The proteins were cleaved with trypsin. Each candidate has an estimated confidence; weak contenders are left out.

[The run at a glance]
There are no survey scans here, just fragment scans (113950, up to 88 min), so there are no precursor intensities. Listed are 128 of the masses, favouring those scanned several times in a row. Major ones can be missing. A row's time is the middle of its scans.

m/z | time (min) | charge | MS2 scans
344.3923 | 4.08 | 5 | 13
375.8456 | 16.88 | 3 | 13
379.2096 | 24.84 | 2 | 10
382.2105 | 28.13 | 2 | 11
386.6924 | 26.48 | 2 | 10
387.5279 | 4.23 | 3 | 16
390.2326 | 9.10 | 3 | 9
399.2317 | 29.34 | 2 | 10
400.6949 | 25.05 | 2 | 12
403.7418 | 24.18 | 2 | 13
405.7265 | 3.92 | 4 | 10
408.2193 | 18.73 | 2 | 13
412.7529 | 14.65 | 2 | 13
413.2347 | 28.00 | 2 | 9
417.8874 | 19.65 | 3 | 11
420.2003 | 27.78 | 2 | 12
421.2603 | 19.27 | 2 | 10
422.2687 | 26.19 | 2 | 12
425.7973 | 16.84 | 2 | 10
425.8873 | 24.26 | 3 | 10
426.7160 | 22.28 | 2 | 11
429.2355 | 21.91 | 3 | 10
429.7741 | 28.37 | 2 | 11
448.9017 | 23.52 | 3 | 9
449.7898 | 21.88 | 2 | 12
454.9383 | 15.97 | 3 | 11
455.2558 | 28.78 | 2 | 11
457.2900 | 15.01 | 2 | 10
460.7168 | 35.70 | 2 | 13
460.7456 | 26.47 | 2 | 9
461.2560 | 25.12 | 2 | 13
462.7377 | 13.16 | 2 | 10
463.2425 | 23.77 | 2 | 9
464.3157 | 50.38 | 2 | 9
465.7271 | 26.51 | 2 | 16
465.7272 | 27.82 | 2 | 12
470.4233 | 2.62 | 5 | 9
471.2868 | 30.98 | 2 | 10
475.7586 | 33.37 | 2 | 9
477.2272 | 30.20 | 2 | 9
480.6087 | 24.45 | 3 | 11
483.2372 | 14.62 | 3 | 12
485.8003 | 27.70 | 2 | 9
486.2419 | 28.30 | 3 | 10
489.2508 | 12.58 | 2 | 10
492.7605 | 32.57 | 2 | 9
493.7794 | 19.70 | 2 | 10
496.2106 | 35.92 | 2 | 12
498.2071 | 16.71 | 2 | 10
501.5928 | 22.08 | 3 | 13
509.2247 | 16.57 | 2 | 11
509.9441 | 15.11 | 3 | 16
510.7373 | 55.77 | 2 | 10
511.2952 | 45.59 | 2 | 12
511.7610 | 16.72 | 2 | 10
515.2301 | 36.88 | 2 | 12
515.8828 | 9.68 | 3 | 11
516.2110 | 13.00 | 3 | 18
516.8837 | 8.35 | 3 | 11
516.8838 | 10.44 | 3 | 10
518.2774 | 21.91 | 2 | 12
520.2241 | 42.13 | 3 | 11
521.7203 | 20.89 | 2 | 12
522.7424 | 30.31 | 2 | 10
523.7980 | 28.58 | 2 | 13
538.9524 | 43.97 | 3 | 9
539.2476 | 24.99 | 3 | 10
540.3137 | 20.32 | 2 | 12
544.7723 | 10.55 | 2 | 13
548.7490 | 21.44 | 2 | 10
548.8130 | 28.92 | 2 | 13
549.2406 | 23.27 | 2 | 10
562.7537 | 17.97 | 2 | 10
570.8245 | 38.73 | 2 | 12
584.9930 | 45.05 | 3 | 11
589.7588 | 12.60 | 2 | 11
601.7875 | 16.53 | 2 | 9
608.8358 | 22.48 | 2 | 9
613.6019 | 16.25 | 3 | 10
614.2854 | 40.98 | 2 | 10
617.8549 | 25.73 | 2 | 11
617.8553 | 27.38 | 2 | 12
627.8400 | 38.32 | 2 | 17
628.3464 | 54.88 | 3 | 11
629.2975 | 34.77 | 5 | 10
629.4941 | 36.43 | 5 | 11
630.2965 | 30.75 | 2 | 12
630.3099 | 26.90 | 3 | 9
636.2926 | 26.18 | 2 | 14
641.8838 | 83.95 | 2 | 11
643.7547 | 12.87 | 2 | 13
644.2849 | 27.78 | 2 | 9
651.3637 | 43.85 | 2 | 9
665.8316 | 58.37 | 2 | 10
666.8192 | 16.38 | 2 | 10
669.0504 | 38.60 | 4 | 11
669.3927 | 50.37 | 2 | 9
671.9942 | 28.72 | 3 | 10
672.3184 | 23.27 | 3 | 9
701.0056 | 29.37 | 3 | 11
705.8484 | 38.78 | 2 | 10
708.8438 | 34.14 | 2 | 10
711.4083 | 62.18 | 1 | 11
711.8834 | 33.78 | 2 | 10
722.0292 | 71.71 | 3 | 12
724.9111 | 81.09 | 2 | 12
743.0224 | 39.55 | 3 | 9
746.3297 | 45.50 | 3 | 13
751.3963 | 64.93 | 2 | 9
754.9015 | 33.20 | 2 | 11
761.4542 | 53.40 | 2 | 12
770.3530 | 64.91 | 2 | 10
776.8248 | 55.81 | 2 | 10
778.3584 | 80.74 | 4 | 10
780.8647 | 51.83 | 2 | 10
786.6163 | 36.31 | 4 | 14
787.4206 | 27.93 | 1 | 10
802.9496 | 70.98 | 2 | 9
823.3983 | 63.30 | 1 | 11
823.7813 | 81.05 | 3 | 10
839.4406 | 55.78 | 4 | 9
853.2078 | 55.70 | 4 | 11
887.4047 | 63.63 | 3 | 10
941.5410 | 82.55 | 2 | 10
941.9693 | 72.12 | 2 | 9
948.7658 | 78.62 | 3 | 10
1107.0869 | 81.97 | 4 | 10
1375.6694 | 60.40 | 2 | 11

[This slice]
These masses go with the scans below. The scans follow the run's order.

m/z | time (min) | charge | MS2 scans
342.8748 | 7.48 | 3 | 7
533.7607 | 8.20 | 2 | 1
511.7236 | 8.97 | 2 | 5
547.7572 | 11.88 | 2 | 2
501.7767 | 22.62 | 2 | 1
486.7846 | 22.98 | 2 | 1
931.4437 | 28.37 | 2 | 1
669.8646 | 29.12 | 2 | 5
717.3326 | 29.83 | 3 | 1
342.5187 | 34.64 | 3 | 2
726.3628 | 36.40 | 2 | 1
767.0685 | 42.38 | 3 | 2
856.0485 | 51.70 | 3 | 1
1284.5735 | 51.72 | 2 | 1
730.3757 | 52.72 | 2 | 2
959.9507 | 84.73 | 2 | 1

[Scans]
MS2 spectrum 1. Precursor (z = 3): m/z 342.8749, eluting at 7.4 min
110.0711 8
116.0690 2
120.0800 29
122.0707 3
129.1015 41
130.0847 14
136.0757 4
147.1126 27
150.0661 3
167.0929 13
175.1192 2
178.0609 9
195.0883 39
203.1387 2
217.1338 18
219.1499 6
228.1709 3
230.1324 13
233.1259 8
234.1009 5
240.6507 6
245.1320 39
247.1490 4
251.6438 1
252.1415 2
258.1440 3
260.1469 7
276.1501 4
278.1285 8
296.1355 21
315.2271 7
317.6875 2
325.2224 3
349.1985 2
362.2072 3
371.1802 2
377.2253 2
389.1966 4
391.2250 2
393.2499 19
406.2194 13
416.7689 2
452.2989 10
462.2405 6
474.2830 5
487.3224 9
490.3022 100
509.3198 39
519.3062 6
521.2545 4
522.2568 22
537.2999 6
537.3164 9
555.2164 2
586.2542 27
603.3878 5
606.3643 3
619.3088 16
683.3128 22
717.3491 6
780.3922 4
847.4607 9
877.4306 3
Proposed peptide: GHTKIPFVK (confidence 99%)
Assignments: y1+ at 147.1126, y3+ at 393.2499, y4+ at 490.3022, y5+ at 603.3878, y7++ at 416.7689, b2+ at 195.0883, b3+ at 296.1355, b5+ at 537.3164, b6++ at 317.6875, b7++ at 391.2250, y1-H2O+ at 129.1015, y1-NH3+ at 130.0847, y2-H2O+ at 228.1709, b3-H2O+ at 278.1285, b4-H2O+ at 406.2194, b5-H2O+ at 519.3062, a2+ at 167.0929, a5+ at 509.3198, imm(H) at 110.0711, imm(F) at 120.0800

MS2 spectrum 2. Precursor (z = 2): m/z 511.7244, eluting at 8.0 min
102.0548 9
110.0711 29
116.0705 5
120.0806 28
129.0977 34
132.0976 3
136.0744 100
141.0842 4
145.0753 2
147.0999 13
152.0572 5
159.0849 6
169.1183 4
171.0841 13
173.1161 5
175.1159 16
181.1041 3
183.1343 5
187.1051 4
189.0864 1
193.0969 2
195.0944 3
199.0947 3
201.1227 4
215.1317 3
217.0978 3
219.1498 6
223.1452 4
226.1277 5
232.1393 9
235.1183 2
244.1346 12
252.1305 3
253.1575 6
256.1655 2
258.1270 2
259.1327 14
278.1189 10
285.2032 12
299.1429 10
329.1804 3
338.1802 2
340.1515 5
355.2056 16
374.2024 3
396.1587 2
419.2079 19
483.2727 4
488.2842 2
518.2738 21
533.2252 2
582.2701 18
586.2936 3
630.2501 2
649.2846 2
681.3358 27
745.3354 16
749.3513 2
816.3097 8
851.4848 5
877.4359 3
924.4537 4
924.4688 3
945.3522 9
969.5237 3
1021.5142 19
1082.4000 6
Proposed peptide: GGYYYPM(ox)R (confidence 80%); else GGYYYP(ox)MR (confidence 15%)
Assignments, assuming the first: y1+ at 175.1159, y3+ at 419.2079, y4+ at 582.2701, y5+ at 745.3354, b3+ at 278.1189, y4-CH4SO+ at 518.2738, y5-CH4SO+ at 681.3358, imm(Y) at 136.0744

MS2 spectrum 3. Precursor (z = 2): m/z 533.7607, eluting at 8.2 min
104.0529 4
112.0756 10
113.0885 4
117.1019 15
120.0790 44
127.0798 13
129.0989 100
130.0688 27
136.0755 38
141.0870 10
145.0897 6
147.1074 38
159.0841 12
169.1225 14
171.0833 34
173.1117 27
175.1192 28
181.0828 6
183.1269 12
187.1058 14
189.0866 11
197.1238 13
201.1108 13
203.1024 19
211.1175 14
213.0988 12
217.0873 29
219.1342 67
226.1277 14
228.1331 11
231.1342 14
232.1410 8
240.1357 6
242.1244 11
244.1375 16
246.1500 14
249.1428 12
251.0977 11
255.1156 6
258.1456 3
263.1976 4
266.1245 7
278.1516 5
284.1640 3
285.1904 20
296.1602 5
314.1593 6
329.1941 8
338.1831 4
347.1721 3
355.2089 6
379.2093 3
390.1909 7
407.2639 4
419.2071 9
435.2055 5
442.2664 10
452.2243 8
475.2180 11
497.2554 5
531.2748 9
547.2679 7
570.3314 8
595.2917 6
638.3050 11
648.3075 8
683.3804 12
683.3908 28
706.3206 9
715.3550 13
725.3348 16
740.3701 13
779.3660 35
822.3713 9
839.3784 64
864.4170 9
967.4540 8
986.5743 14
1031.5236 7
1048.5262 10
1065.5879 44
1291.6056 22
Proposed peptide: VQNSWNYR (confidence 90%)
Assignments: y1+ at 175.1192, y2+ at 338.1831, y3+ at 452.2243, y4+ at 638.3050, y5+ at 725.3348, y6+ at 839.3784, b2+ at 228.1331, y7-H2O++ at 475.2180, imm(Y) at 136.0755

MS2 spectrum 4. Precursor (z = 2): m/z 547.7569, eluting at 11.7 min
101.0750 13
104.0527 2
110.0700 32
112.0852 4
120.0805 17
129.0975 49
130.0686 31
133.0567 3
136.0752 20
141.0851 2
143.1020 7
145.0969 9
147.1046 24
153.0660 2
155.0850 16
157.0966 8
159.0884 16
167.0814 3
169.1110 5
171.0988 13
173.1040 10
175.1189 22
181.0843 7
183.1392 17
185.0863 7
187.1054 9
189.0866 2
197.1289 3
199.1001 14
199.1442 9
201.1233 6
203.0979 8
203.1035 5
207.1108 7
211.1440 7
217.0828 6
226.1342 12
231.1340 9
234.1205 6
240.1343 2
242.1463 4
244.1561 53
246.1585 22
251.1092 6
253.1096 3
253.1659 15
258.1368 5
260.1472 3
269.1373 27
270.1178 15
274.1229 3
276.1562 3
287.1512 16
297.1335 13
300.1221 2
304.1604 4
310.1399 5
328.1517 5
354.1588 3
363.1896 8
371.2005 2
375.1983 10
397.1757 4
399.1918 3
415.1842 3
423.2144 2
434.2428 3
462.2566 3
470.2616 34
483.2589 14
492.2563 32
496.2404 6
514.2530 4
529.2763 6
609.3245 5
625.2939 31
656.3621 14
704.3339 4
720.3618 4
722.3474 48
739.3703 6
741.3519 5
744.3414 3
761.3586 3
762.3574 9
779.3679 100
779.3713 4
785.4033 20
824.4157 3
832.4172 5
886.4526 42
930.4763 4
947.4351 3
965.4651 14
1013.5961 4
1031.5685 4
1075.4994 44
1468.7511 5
Proposed peptide: QWGPSYEAR as its M+1 isotope (confidence 99%)
Assignments: y1+ at 175.1189, y2+ at 246.1585, y3+ at 375.1983, y5+ at 625.2939, y6+ at 722.3474, y7+ at 779.3679, y6-H2O+ at 704.3339, y7-H2O+ at 761.3586, y8-H2O+ at 947.4351, b2-H2O+ at 297.1335, b3-H2O+ at 354.1588, a2+ at 287.1512, imm(Y) at 136.0752, y7-H2O+ isotope at 762.3574

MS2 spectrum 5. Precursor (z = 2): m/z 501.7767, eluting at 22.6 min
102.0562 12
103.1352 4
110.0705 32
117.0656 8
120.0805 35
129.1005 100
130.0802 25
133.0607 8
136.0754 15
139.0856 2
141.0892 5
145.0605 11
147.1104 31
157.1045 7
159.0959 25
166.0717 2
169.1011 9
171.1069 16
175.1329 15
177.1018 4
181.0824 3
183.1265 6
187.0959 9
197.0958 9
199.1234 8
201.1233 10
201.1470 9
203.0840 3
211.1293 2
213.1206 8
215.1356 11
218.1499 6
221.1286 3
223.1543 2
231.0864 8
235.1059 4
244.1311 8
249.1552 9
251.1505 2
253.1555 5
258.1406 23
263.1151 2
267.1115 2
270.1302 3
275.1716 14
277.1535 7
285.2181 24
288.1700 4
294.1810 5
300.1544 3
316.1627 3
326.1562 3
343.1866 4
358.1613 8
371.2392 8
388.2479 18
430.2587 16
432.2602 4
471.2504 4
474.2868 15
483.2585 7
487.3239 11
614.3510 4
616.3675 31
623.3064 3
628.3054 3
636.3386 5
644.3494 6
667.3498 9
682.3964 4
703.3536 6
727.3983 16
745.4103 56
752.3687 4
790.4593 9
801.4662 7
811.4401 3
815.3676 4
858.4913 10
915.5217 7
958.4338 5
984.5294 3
Proposed peptide: SGLEEVLQK (confidence 99%)
Assignments: y1+ at 147.1104, y2+ at 275.1716, y3+ at 388.2479, y4+ at 487.3239, y5+ at 616.3675, y6+ at 745.4103, y7+ at 858.4913, y8+ at 915.5217, b2+ at 145.0605, b3+ at 258.1406, y1-H2O+ at 129.1005, y6-H2O+ at 727.3983, a2+ at 117.0656, internal GLE at 300.1544, internal EEV at 358.1613, imm(E) at 102.0562

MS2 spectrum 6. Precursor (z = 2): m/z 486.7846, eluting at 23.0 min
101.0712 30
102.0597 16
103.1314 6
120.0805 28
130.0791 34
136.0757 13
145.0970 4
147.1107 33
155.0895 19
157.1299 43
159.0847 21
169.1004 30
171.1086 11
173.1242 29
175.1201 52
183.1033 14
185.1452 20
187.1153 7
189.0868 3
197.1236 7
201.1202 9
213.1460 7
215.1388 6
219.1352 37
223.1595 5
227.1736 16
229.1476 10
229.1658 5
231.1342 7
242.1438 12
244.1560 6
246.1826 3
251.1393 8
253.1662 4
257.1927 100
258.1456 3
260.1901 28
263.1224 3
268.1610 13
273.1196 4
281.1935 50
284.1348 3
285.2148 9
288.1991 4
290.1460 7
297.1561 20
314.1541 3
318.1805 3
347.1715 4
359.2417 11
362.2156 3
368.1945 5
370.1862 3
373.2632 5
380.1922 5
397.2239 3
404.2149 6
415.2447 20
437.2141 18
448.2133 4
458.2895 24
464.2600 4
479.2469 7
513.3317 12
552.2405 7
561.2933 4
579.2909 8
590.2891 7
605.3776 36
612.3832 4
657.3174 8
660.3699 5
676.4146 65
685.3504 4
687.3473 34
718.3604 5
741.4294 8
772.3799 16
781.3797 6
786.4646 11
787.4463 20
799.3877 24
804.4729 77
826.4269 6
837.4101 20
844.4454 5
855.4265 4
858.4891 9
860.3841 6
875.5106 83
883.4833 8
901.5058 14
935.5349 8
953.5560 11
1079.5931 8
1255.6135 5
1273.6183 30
Proposed peptide: PAQAFVALR (confidence 99%)
Assignments: y1+ at 175.1201, y2+ at 288.1991, y3+ at 359.2417, y5+ at 605.3776, y6+ at 676.4146, y7+ at 804.4729, y8+ at 875.5106, b2+ at 169.1004, b3+ at 297.1561, b4+ at 368.1945, y7-NH3+ at 787.4463, y8-NH3+ at 858.4891, internal AFV at 318.1805, internal QAF at 347.1715, imm(Q) at 101.0712, imm(F) at 120.0805

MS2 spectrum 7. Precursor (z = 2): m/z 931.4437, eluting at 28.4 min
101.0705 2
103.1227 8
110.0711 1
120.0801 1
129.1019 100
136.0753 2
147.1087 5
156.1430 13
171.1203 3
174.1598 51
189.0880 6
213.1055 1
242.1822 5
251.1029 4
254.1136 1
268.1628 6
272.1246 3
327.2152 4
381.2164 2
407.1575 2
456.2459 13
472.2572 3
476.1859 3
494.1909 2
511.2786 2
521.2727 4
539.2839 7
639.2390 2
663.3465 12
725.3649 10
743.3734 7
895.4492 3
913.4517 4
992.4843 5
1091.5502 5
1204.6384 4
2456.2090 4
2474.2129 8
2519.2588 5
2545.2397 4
Proposed peptide: DYQSYIVNSQPGQYAK as its M+1 isotope (confidence 90%)
Assignments: y3+ at 381.2164, y6+ at 663.3465, y9+ at 992.4843, y10+ at 1091.5502, y11+ at 1204.6384, b3+ at 407.1575, b4+ at 494.1909, y1-H2O+ at 129.1019, b5-H2O+ at 639.2390, a2+ at 251.1029, imm(Q) at 101.0705, imm(Y) at 136.0753

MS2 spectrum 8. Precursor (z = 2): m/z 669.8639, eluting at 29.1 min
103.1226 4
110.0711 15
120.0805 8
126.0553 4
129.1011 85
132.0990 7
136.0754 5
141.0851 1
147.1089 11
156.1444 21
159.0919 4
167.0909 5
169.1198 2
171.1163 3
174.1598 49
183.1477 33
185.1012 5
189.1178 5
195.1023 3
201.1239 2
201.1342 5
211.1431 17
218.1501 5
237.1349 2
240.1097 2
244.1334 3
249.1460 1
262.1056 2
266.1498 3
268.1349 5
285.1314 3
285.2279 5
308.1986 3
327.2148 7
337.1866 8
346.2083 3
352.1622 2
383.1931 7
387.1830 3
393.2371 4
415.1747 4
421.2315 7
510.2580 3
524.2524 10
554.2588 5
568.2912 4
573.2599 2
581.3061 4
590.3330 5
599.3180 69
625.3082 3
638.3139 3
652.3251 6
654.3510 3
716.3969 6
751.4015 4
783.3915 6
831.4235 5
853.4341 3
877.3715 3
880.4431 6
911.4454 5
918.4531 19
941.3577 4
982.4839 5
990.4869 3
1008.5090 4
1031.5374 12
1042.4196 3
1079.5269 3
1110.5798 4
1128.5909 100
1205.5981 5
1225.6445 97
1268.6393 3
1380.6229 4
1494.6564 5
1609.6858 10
Proposed peptide: LPPLSDQLEQAK (confidence 99%)
Assignments: y2+ at 218.1501, y3+ at 346.2083, y6+ at 716.3969, y7+ at 831.4235, y8+ at 918.4531, y9+ at 1031.5374, y10+ at 1128.5909, y11+ at 1225.6445, b2+ at 211.1431, b3+ at 308.1986, b7+ at 751.4015, y1-H2O+ at 129.1011, y2-NH3+ at 201.1239, y10-H2O+ at 1110.5798, a2+ at 183.1477, internal PPLSD at 510.2580, internal PPLSDQ at 638.3139, internal PLSDQL at 654.3510

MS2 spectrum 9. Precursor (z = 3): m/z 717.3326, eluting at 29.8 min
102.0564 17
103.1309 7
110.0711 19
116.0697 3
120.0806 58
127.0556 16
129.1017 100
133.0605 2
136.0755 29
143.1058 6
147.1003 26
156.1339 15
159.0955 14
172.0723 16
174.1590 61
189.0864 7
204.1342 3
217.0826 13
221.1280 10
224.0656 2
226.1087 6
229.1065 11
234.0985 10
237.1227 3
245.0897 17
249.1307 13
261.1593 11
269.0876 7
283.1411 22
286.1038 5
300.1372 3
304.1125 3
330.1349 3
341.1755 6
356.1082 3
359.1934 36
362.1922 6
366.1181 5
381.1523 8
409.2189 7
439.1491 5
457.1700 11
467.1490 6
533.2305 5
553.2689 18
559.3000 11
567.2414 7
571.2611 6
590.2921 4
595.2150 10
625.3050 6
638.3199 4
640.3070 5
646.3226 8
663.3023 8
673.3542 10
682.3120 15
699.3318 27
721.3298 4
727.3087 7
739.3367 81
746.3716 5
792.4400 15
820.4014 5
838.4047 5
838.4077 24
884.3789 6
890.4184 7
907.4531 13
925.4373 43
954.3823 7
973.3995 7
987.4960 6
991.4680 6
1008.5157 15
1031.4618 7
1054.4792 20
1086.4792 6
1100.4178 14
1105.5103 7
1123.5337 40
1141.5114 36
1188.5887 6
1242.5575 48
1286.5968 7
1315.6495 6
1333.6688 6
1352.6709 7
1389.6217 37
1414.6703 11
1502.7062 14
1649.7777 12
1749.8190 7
Proposed peptide: GNNNTFLFTSESVGEGHPDK (confidence 99%)
Assignments: y3+ at 359.1934, y5+ at 553.2689, y6+ at 682.3120, y7+ at 739.3367, y8+ at 838.4047, y9+ at 925.4373, y10+ at 1054.4792, y11+ at 1141.5114, y11++ at 571.2611, y12+ at 1242.5575, y13+ at 1389.6217, y14+ at 1502.7062, y15+ at 1649.7777, b2+ at 172.0723, y1-H2O+ at 129.1017, y7-H2O+ at 721.3298, y8-H2O+ at 820.4014, b3-NH3+ at 269.0876, b8-H2O+ at 890.4184, b9-H2O+ at 991.4680, internal SES-H2O at 286.1038, internal SES at 304.1125, internal GEGH at 381.1523, imm(E) at 102.0564, imm(H) at 110.0711, imm(F) at 120.0806

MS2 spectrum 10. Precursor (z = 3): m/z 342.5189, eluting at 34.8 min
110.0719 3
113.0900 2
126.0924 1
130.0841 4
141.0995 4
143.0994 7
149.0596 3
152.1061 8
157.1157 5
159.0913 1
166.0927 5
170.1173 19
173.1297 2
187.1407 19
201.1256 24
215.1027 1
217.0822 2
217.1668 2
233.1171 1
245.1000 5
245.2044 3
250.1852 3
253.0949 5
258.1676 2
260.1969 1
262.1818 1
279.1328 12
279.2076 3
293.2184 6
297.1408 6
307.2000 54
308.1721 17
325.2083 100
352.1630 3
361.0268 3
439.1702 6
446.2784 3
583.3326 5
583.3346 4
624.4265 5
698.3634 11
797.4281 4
Proposed peptide: DLVDHWIK (confidence 90%)
Assignments: y2+ at 260.1969, y3+ at 446.2784, y4+ at 583.3346, y5+ at 698.3634, y6+ at 797.4281, y1-NH3+ at 130.0841, a2+ at 201.1256, imm(H) at 110.0719, imm(W) at 159.0913

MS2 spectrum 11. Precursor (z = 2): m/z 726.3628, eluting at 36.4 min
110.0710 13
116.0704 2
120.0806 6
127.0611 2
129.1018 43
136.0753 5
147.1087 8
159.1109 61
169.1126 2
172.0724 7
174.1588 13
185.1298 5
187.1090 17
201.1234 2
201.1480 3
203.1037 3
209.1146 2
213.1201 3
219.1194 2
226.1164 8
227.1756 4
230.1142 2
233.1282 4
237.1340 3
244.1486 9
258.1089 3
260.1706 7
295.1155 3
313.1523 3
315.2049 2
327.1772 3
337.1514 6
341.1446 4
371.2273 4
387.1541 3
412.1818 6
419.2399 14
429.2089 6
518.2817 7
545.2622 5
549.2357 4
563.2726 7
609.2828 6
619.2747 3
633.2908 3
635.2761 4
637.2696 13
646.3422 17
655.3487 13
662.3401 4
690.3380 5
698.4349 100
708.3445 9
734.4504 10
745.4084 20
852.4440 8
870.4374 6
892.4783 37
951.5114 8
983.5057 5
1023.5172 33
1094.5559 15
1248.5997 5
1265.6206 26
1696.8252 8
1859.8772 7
Proposed peptide: SVGNAMFVQEELK (confidence 99%)
Assignments: y4+ at 518.2817, y5+ at 646.3422, y6+ at 745.4084, y7+ at 892.4783, y8+ at 1023.5172, y9+ at 1094.5559, y11+ at 1265.6206, b2+ at 187.1090, b5+ at 429.2089, y1-H2O+ at 129.1018, y3-H2O+ at 371.2273, y11-NH3+ at 1248.5997, b3-H2O+ at 226.1164, b4-NH3+ at 341.1446, b5-NH3+ at 412.1818, a2+ at 159.1109, internal GN at 172.0724, internal QE-CO at 230.1142, internal QE at 258.1089, internal QEE at 387.1541, imm(F) at 120.0806

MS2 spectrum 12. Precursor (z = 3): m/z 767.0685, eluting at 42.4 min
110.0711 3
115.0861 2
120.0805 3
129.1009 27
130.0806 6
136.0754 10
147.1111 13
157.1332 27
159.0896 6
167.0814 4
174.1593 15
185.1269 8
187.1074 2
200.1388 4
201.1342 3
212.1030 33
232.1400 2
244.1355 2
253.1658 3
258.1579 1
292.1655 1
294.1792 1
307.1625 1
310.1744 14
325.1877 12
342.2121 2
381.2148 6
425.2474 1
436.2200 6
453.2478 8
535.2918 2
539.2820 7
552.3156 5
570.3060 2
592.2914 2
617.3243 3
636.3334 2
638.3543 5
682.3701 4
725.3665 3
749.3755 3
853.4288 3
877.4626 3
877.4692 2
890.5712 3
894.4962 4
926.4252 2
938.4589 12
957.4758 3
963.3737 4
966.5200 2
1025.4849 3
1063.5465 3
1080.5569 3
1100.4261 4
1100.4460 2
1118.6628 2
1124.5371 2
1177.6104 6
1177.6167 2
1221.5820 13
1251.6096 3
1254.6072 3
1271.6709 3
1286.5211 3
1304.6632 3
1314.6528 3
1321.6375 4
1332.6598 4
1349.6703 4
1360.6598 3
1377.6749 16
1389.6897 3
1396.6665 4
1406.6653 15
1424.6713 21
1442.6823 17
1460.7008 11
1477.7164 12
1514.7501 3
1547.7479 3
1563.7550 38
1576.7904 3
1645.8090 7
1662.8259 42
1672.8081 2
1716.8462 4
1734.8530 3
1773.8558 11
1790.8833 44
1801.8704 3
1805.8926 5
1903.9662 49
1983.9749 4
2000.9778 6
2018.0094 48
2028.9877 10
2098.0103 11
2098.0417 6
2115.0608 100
Proposed peptide: ALPNLQVWRPADGNEVSAAYK (confidence 99%)
Assignments: y1+ at 147.1111, y2+ at 310.1744, y3+ at 381.2148, y5+ at 539.2820, y6+ at 638.3543, y9+ at 938.4589, y12+ at 1221.5820, y13+ at 1377.6749, y14+ at 1563.7550, y15+ at 1662.8259, y16+ at 1790.8833, y17+ at 1903.9662, y18+ at 2018.0094, y19+ at 2115.0608, b2+ at 185.1269, y1-H2O+ at 129.1009, y2-H2O+ at 292.1655, y7-H2O+ at 749.3755, y13-NH3+ at 1360.6598, y15-NH3+ at 1645.8090, y16-NH3+ at 1773.8558, y18-NH3+ at 2000.9778, y19-NH3+ at 2098.0417, a2+ at 157.1332, internal VS at 187.1074, internal PN at 212.1030, internal LPN at 325.1877, internal PNLQ at 453.2478, internal PNLQV at 552.3156, imm(Y) at 136.0754, imm(W) at 159.0896

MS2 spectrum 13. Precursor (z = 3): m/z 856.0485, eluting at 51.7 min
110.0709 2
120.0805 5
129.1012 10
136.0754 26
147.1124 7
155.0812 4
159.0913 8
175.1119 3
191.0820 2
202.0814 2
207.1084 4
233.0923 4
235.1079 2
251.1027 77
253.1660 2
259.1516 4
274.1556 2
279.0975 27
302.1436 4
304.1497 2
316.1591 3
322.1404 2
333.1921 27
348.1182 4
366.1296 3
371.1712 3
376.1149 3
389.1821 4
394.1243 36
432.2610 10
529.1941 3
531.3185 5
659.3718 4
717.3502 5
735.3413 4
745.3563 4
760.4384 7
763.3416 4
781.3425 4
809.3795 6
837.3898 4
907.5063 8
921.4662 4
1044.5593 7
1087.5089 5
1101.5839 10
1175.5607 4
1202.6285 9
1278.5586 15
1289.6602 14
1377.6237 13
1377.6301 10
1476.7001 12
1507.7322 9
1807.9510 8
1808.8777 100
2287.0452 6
Proposed peptide: DYDYSNPGFSMSTGHFTQVVWK (confidence 99%)
Assignments: y1+ at 147.1124, y2+ at 333.1921, y3+ at 432.2610, y6+ at 760.4384, y7+ at 907.5063, y8+ at 1044.5593, y9+ at 1101.5839, y10+ at 1202.6285, y11+ at 1289.6602, y13+ at 1507.7322, y16+ at 1808.8777, b2+ at 279.0975, b3+ at 394.1243, y1-H2O+ at 129.1012, y13-H2O++ at 745.3563, b3-H2O+ at 376.1149, a2+ at 251.1027, a3+ at 366.1296, internal PG at 155.0812, internal SN at 202.0814, internal FS at 235.1079, internal PGFS at 389.1821, internal YDYS at 529.1941, imm(H) at 110.0709, imm(F) at 120.0805, imm(Y) at 136.0754, imm(W) at 159.0913

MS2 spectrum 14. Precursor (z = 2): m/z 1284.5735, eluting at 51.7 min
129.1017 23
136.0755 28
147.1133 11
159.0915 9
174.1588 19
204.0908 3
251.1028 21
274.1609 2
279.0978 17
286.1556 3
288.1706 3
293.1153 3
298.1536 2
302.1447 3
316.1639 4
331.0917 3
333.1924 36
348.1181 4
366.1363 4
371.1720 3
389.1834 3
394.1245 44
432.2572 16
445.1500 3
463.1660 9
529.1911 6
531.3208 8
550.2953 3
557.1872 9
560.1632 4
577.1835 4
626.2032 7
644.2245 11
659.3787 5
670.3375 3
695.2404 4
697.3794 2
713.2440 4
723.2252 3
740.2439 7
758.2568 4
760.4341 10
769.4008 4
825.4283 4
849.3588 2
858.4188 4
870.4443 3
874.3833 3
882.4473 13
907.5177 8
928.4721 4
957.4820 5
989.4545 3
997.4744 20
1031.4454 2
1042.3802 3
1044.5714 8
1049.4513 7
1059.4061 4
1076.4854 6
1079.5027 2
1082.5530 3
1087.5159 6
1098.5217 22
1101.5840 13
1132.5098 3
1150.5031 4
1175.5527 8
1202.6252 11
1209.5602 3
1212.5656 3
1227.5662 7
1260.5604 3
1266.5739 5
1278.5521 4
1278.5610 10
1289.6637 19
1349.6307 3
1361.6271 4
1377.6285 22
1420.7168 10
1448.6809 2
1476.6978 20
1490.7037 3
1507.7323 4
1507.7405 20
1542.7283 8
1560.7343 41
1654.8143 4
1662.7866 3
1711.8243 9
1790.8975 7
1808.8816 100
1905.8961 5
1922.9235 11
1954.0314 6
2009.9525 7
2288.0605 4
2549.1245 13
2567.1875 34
Proposed peptide: DYDYSNPGFSMSTGHFTQVVWK as its M+2 isotope (confidence 99%)
Assignments: y1+ at 147.1133, y2+ at 333.1924, y3+ at 432.2572, y4+ at 531.3208, y5+ at 659.3787, y6+ at 760.4341, y7+ at 907.5177, y8+ at 1044.5714, y9+ at 1101.5840, y10+ at 1202.6252, y11+ at 1289.6637, y12+ at 1420.7168, y13+ at 1507.7323, y14+ at 1654.8143, y15+ at 1711.8243, y16+ at 1808.8816, y17+ at 1922.9235, y18+ at 2009.9525, y20+ at 2288.0605, b2+ at 279.0978, b3+ at 394.1245, b4+ at 557.1872, b5+ at 644.2245, b6+ at 758.2568, b9+ at 1059.4061, y1-H2O+ at 129.1017, y2-NH3+ at 316.1639, y13-NH3+ at 1490.7037, y16-H2O+ at 1790.8975, y17-NH3+ at 1905.8961, b5-H2O+ at 626.2032, b6-H2O+ at 740.2439, b9-NH3+ at 1042.3802, a2+ at 251.1028, a3+ at 366.1363, a4+ at 529.1911, internal VW at 286.1556, internal PGFS at 389.1834, imm(Y) at 136.0755, imm(W) at 159.0915

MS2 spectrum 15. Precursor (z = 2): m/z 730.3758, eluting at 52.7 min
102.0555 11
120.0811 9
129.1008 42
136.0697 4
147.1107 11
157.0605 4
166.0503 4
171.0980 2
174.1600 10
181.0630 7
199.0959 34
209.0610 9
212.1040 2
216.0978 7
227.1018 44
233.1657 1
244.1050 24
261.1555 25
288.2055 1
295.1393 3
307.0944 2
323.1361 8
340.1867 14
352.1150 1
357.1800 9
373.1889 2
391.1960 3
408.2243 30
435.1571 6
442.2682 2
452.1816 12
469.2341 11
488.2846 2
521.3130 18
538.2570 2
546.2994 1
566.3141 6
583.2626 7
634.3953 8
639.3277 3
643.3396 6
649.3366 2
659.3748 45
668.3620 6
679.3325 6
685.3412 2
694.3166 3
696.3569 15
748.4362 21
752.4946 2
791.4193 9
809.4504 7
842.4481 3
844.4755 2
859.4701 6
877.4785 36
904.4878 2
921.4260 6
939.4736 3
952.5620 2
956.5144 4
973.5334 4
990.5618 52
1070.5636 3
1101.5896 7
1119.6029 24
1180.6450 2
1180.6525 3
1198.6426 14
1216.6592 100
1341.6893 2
Proposed peptide: ENPELENLLFNK (confidence 99%)
Assignments: y1+ at 147.1107, y2+ at 261.1555, y3+ at 408.2243, y4+ at 521.3130, y5+ at 634.3953, y6+ at 748.4362, y7+ at 877.4785, y8+ at 990.5618, y9+ at 1119.6029, y10+ at 1216.6592, y1-H2O+ at 129.1008, y3-NH3+ at 391.1960, y7-H2O+ at 859.4701, y8-NH3+ at 973.5334, y9-H2O+ at 1101.5896, y10-H2O+ at 1198.6426, b3-H2O+ at 323.1361, b4-H2O+ at 452.1816, b8-H2O+ at 921.4260, a1+ at 102.0555, a2+ at 216.0978, internal NP at 212.1040, internal PE at 227.1018, internal PEL at 340.1867, internal LEN at 357.1800, internal NLLF at 488.2846, internal PELENL at 696.3569, imm(F) at 120.0811

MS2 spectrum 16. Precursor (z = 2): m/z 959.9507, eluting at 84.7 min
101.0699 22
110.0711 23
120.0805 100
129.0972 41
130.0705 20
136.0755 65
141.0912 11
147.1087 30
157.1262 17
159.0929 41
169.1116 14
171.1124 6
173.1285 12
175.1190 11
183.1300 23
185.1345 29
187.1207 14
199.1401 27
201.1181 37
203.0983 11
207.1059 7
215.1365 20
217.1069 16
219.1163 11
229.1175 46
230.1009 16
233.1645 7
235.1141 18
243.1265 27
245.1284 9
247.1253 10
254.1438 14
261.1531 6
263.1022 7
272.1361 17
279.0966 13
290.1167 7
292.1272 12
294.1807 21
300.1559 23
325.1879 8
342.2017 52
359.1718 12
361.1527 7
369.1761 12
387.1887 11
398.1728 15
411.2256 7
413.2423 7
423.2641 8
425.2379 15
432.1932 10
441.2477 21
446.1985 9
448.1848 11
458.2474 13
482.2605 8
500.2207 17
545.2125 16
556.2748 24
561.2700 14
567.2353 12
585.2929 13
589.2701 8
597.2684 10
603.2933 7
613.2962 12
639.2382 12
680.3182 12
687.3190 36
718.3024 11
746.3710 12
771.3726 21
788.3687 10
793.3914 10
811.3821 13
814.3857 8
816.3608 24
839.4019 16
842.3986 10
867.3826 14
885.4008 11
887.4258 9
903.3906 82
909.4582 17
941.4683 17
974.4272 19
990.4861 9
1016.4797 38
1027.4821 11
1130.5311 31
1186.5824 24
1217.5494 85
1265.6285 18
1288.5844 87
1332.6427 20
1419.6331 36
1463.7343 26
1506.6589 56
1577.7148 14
Proposed peptide: LDLASMASNISEMDFFK (confidence 99%)
Assignments: y2+ at 294.1807, y3+ at 441.2477, y4+ at 556.2748, y5+ at 687.3190, y6+ at 816.3608, y7+ at 903.3906, y8+ at 1016.4797, y9+ at 1130.5311, y10+ at 1217.5494, y11+ at 1288.5844, y12+ at 1419.6331, y13+ at 1506.6589, y14+ at 1577.7148, b2+ at 229.1175, b3+ at 342.2017, b4+ at 413.2423, y8-NH3++ at 500.2207, b5-H2O+ at 482.2605, b6-H2O+ at 613.2962, b8-H2O+ at 771.3726, b9-H2O+ at 885.4008, internal DF at 263.1022, internal ASM at 290.1167, internal DLA at 300.1559, internal ASMA at 361.1527, internal DLAS at 387.1887, imm(F) at 120.0805

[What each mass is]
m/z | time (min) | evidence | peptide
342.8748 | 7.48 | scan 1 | GHTKIPFVK
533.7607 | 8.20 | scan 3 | VQNSWNYR
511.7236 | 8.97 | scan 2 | GGYYYPM(ox)R (site uncertain)
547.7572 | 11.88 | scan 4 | QWGPSYEAR as its M+1 isotope
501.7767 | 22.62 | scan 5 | SGLEEVLQK
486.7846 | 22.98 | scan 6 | PAQAFVALR
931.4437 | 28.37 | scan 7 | DYQSYIVNSQPGQYAK as its M+1 isotope
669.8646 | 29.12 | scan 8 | LPPLSDQLEQAK
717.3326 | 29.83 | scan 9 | GNNNTFLFTSESVGEGHPDK
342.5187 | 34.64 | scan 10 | DLVDHWIK
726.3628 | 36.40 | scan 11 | SVGNAMFVQEELK
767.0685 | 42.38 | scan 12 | ALPNLQVWRPADGNEVSAAYK
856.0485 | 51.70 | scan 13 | DYDYSNPGFSMSTGHFTQVVWK
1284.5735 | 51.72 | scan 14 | DYDYSNPGFSMSTGHFTQVVWK as its M+2 isotope
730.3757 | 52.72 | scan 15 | ENPELENLLFNK
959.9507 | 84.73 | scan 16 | LDLASMASNISEMDFFK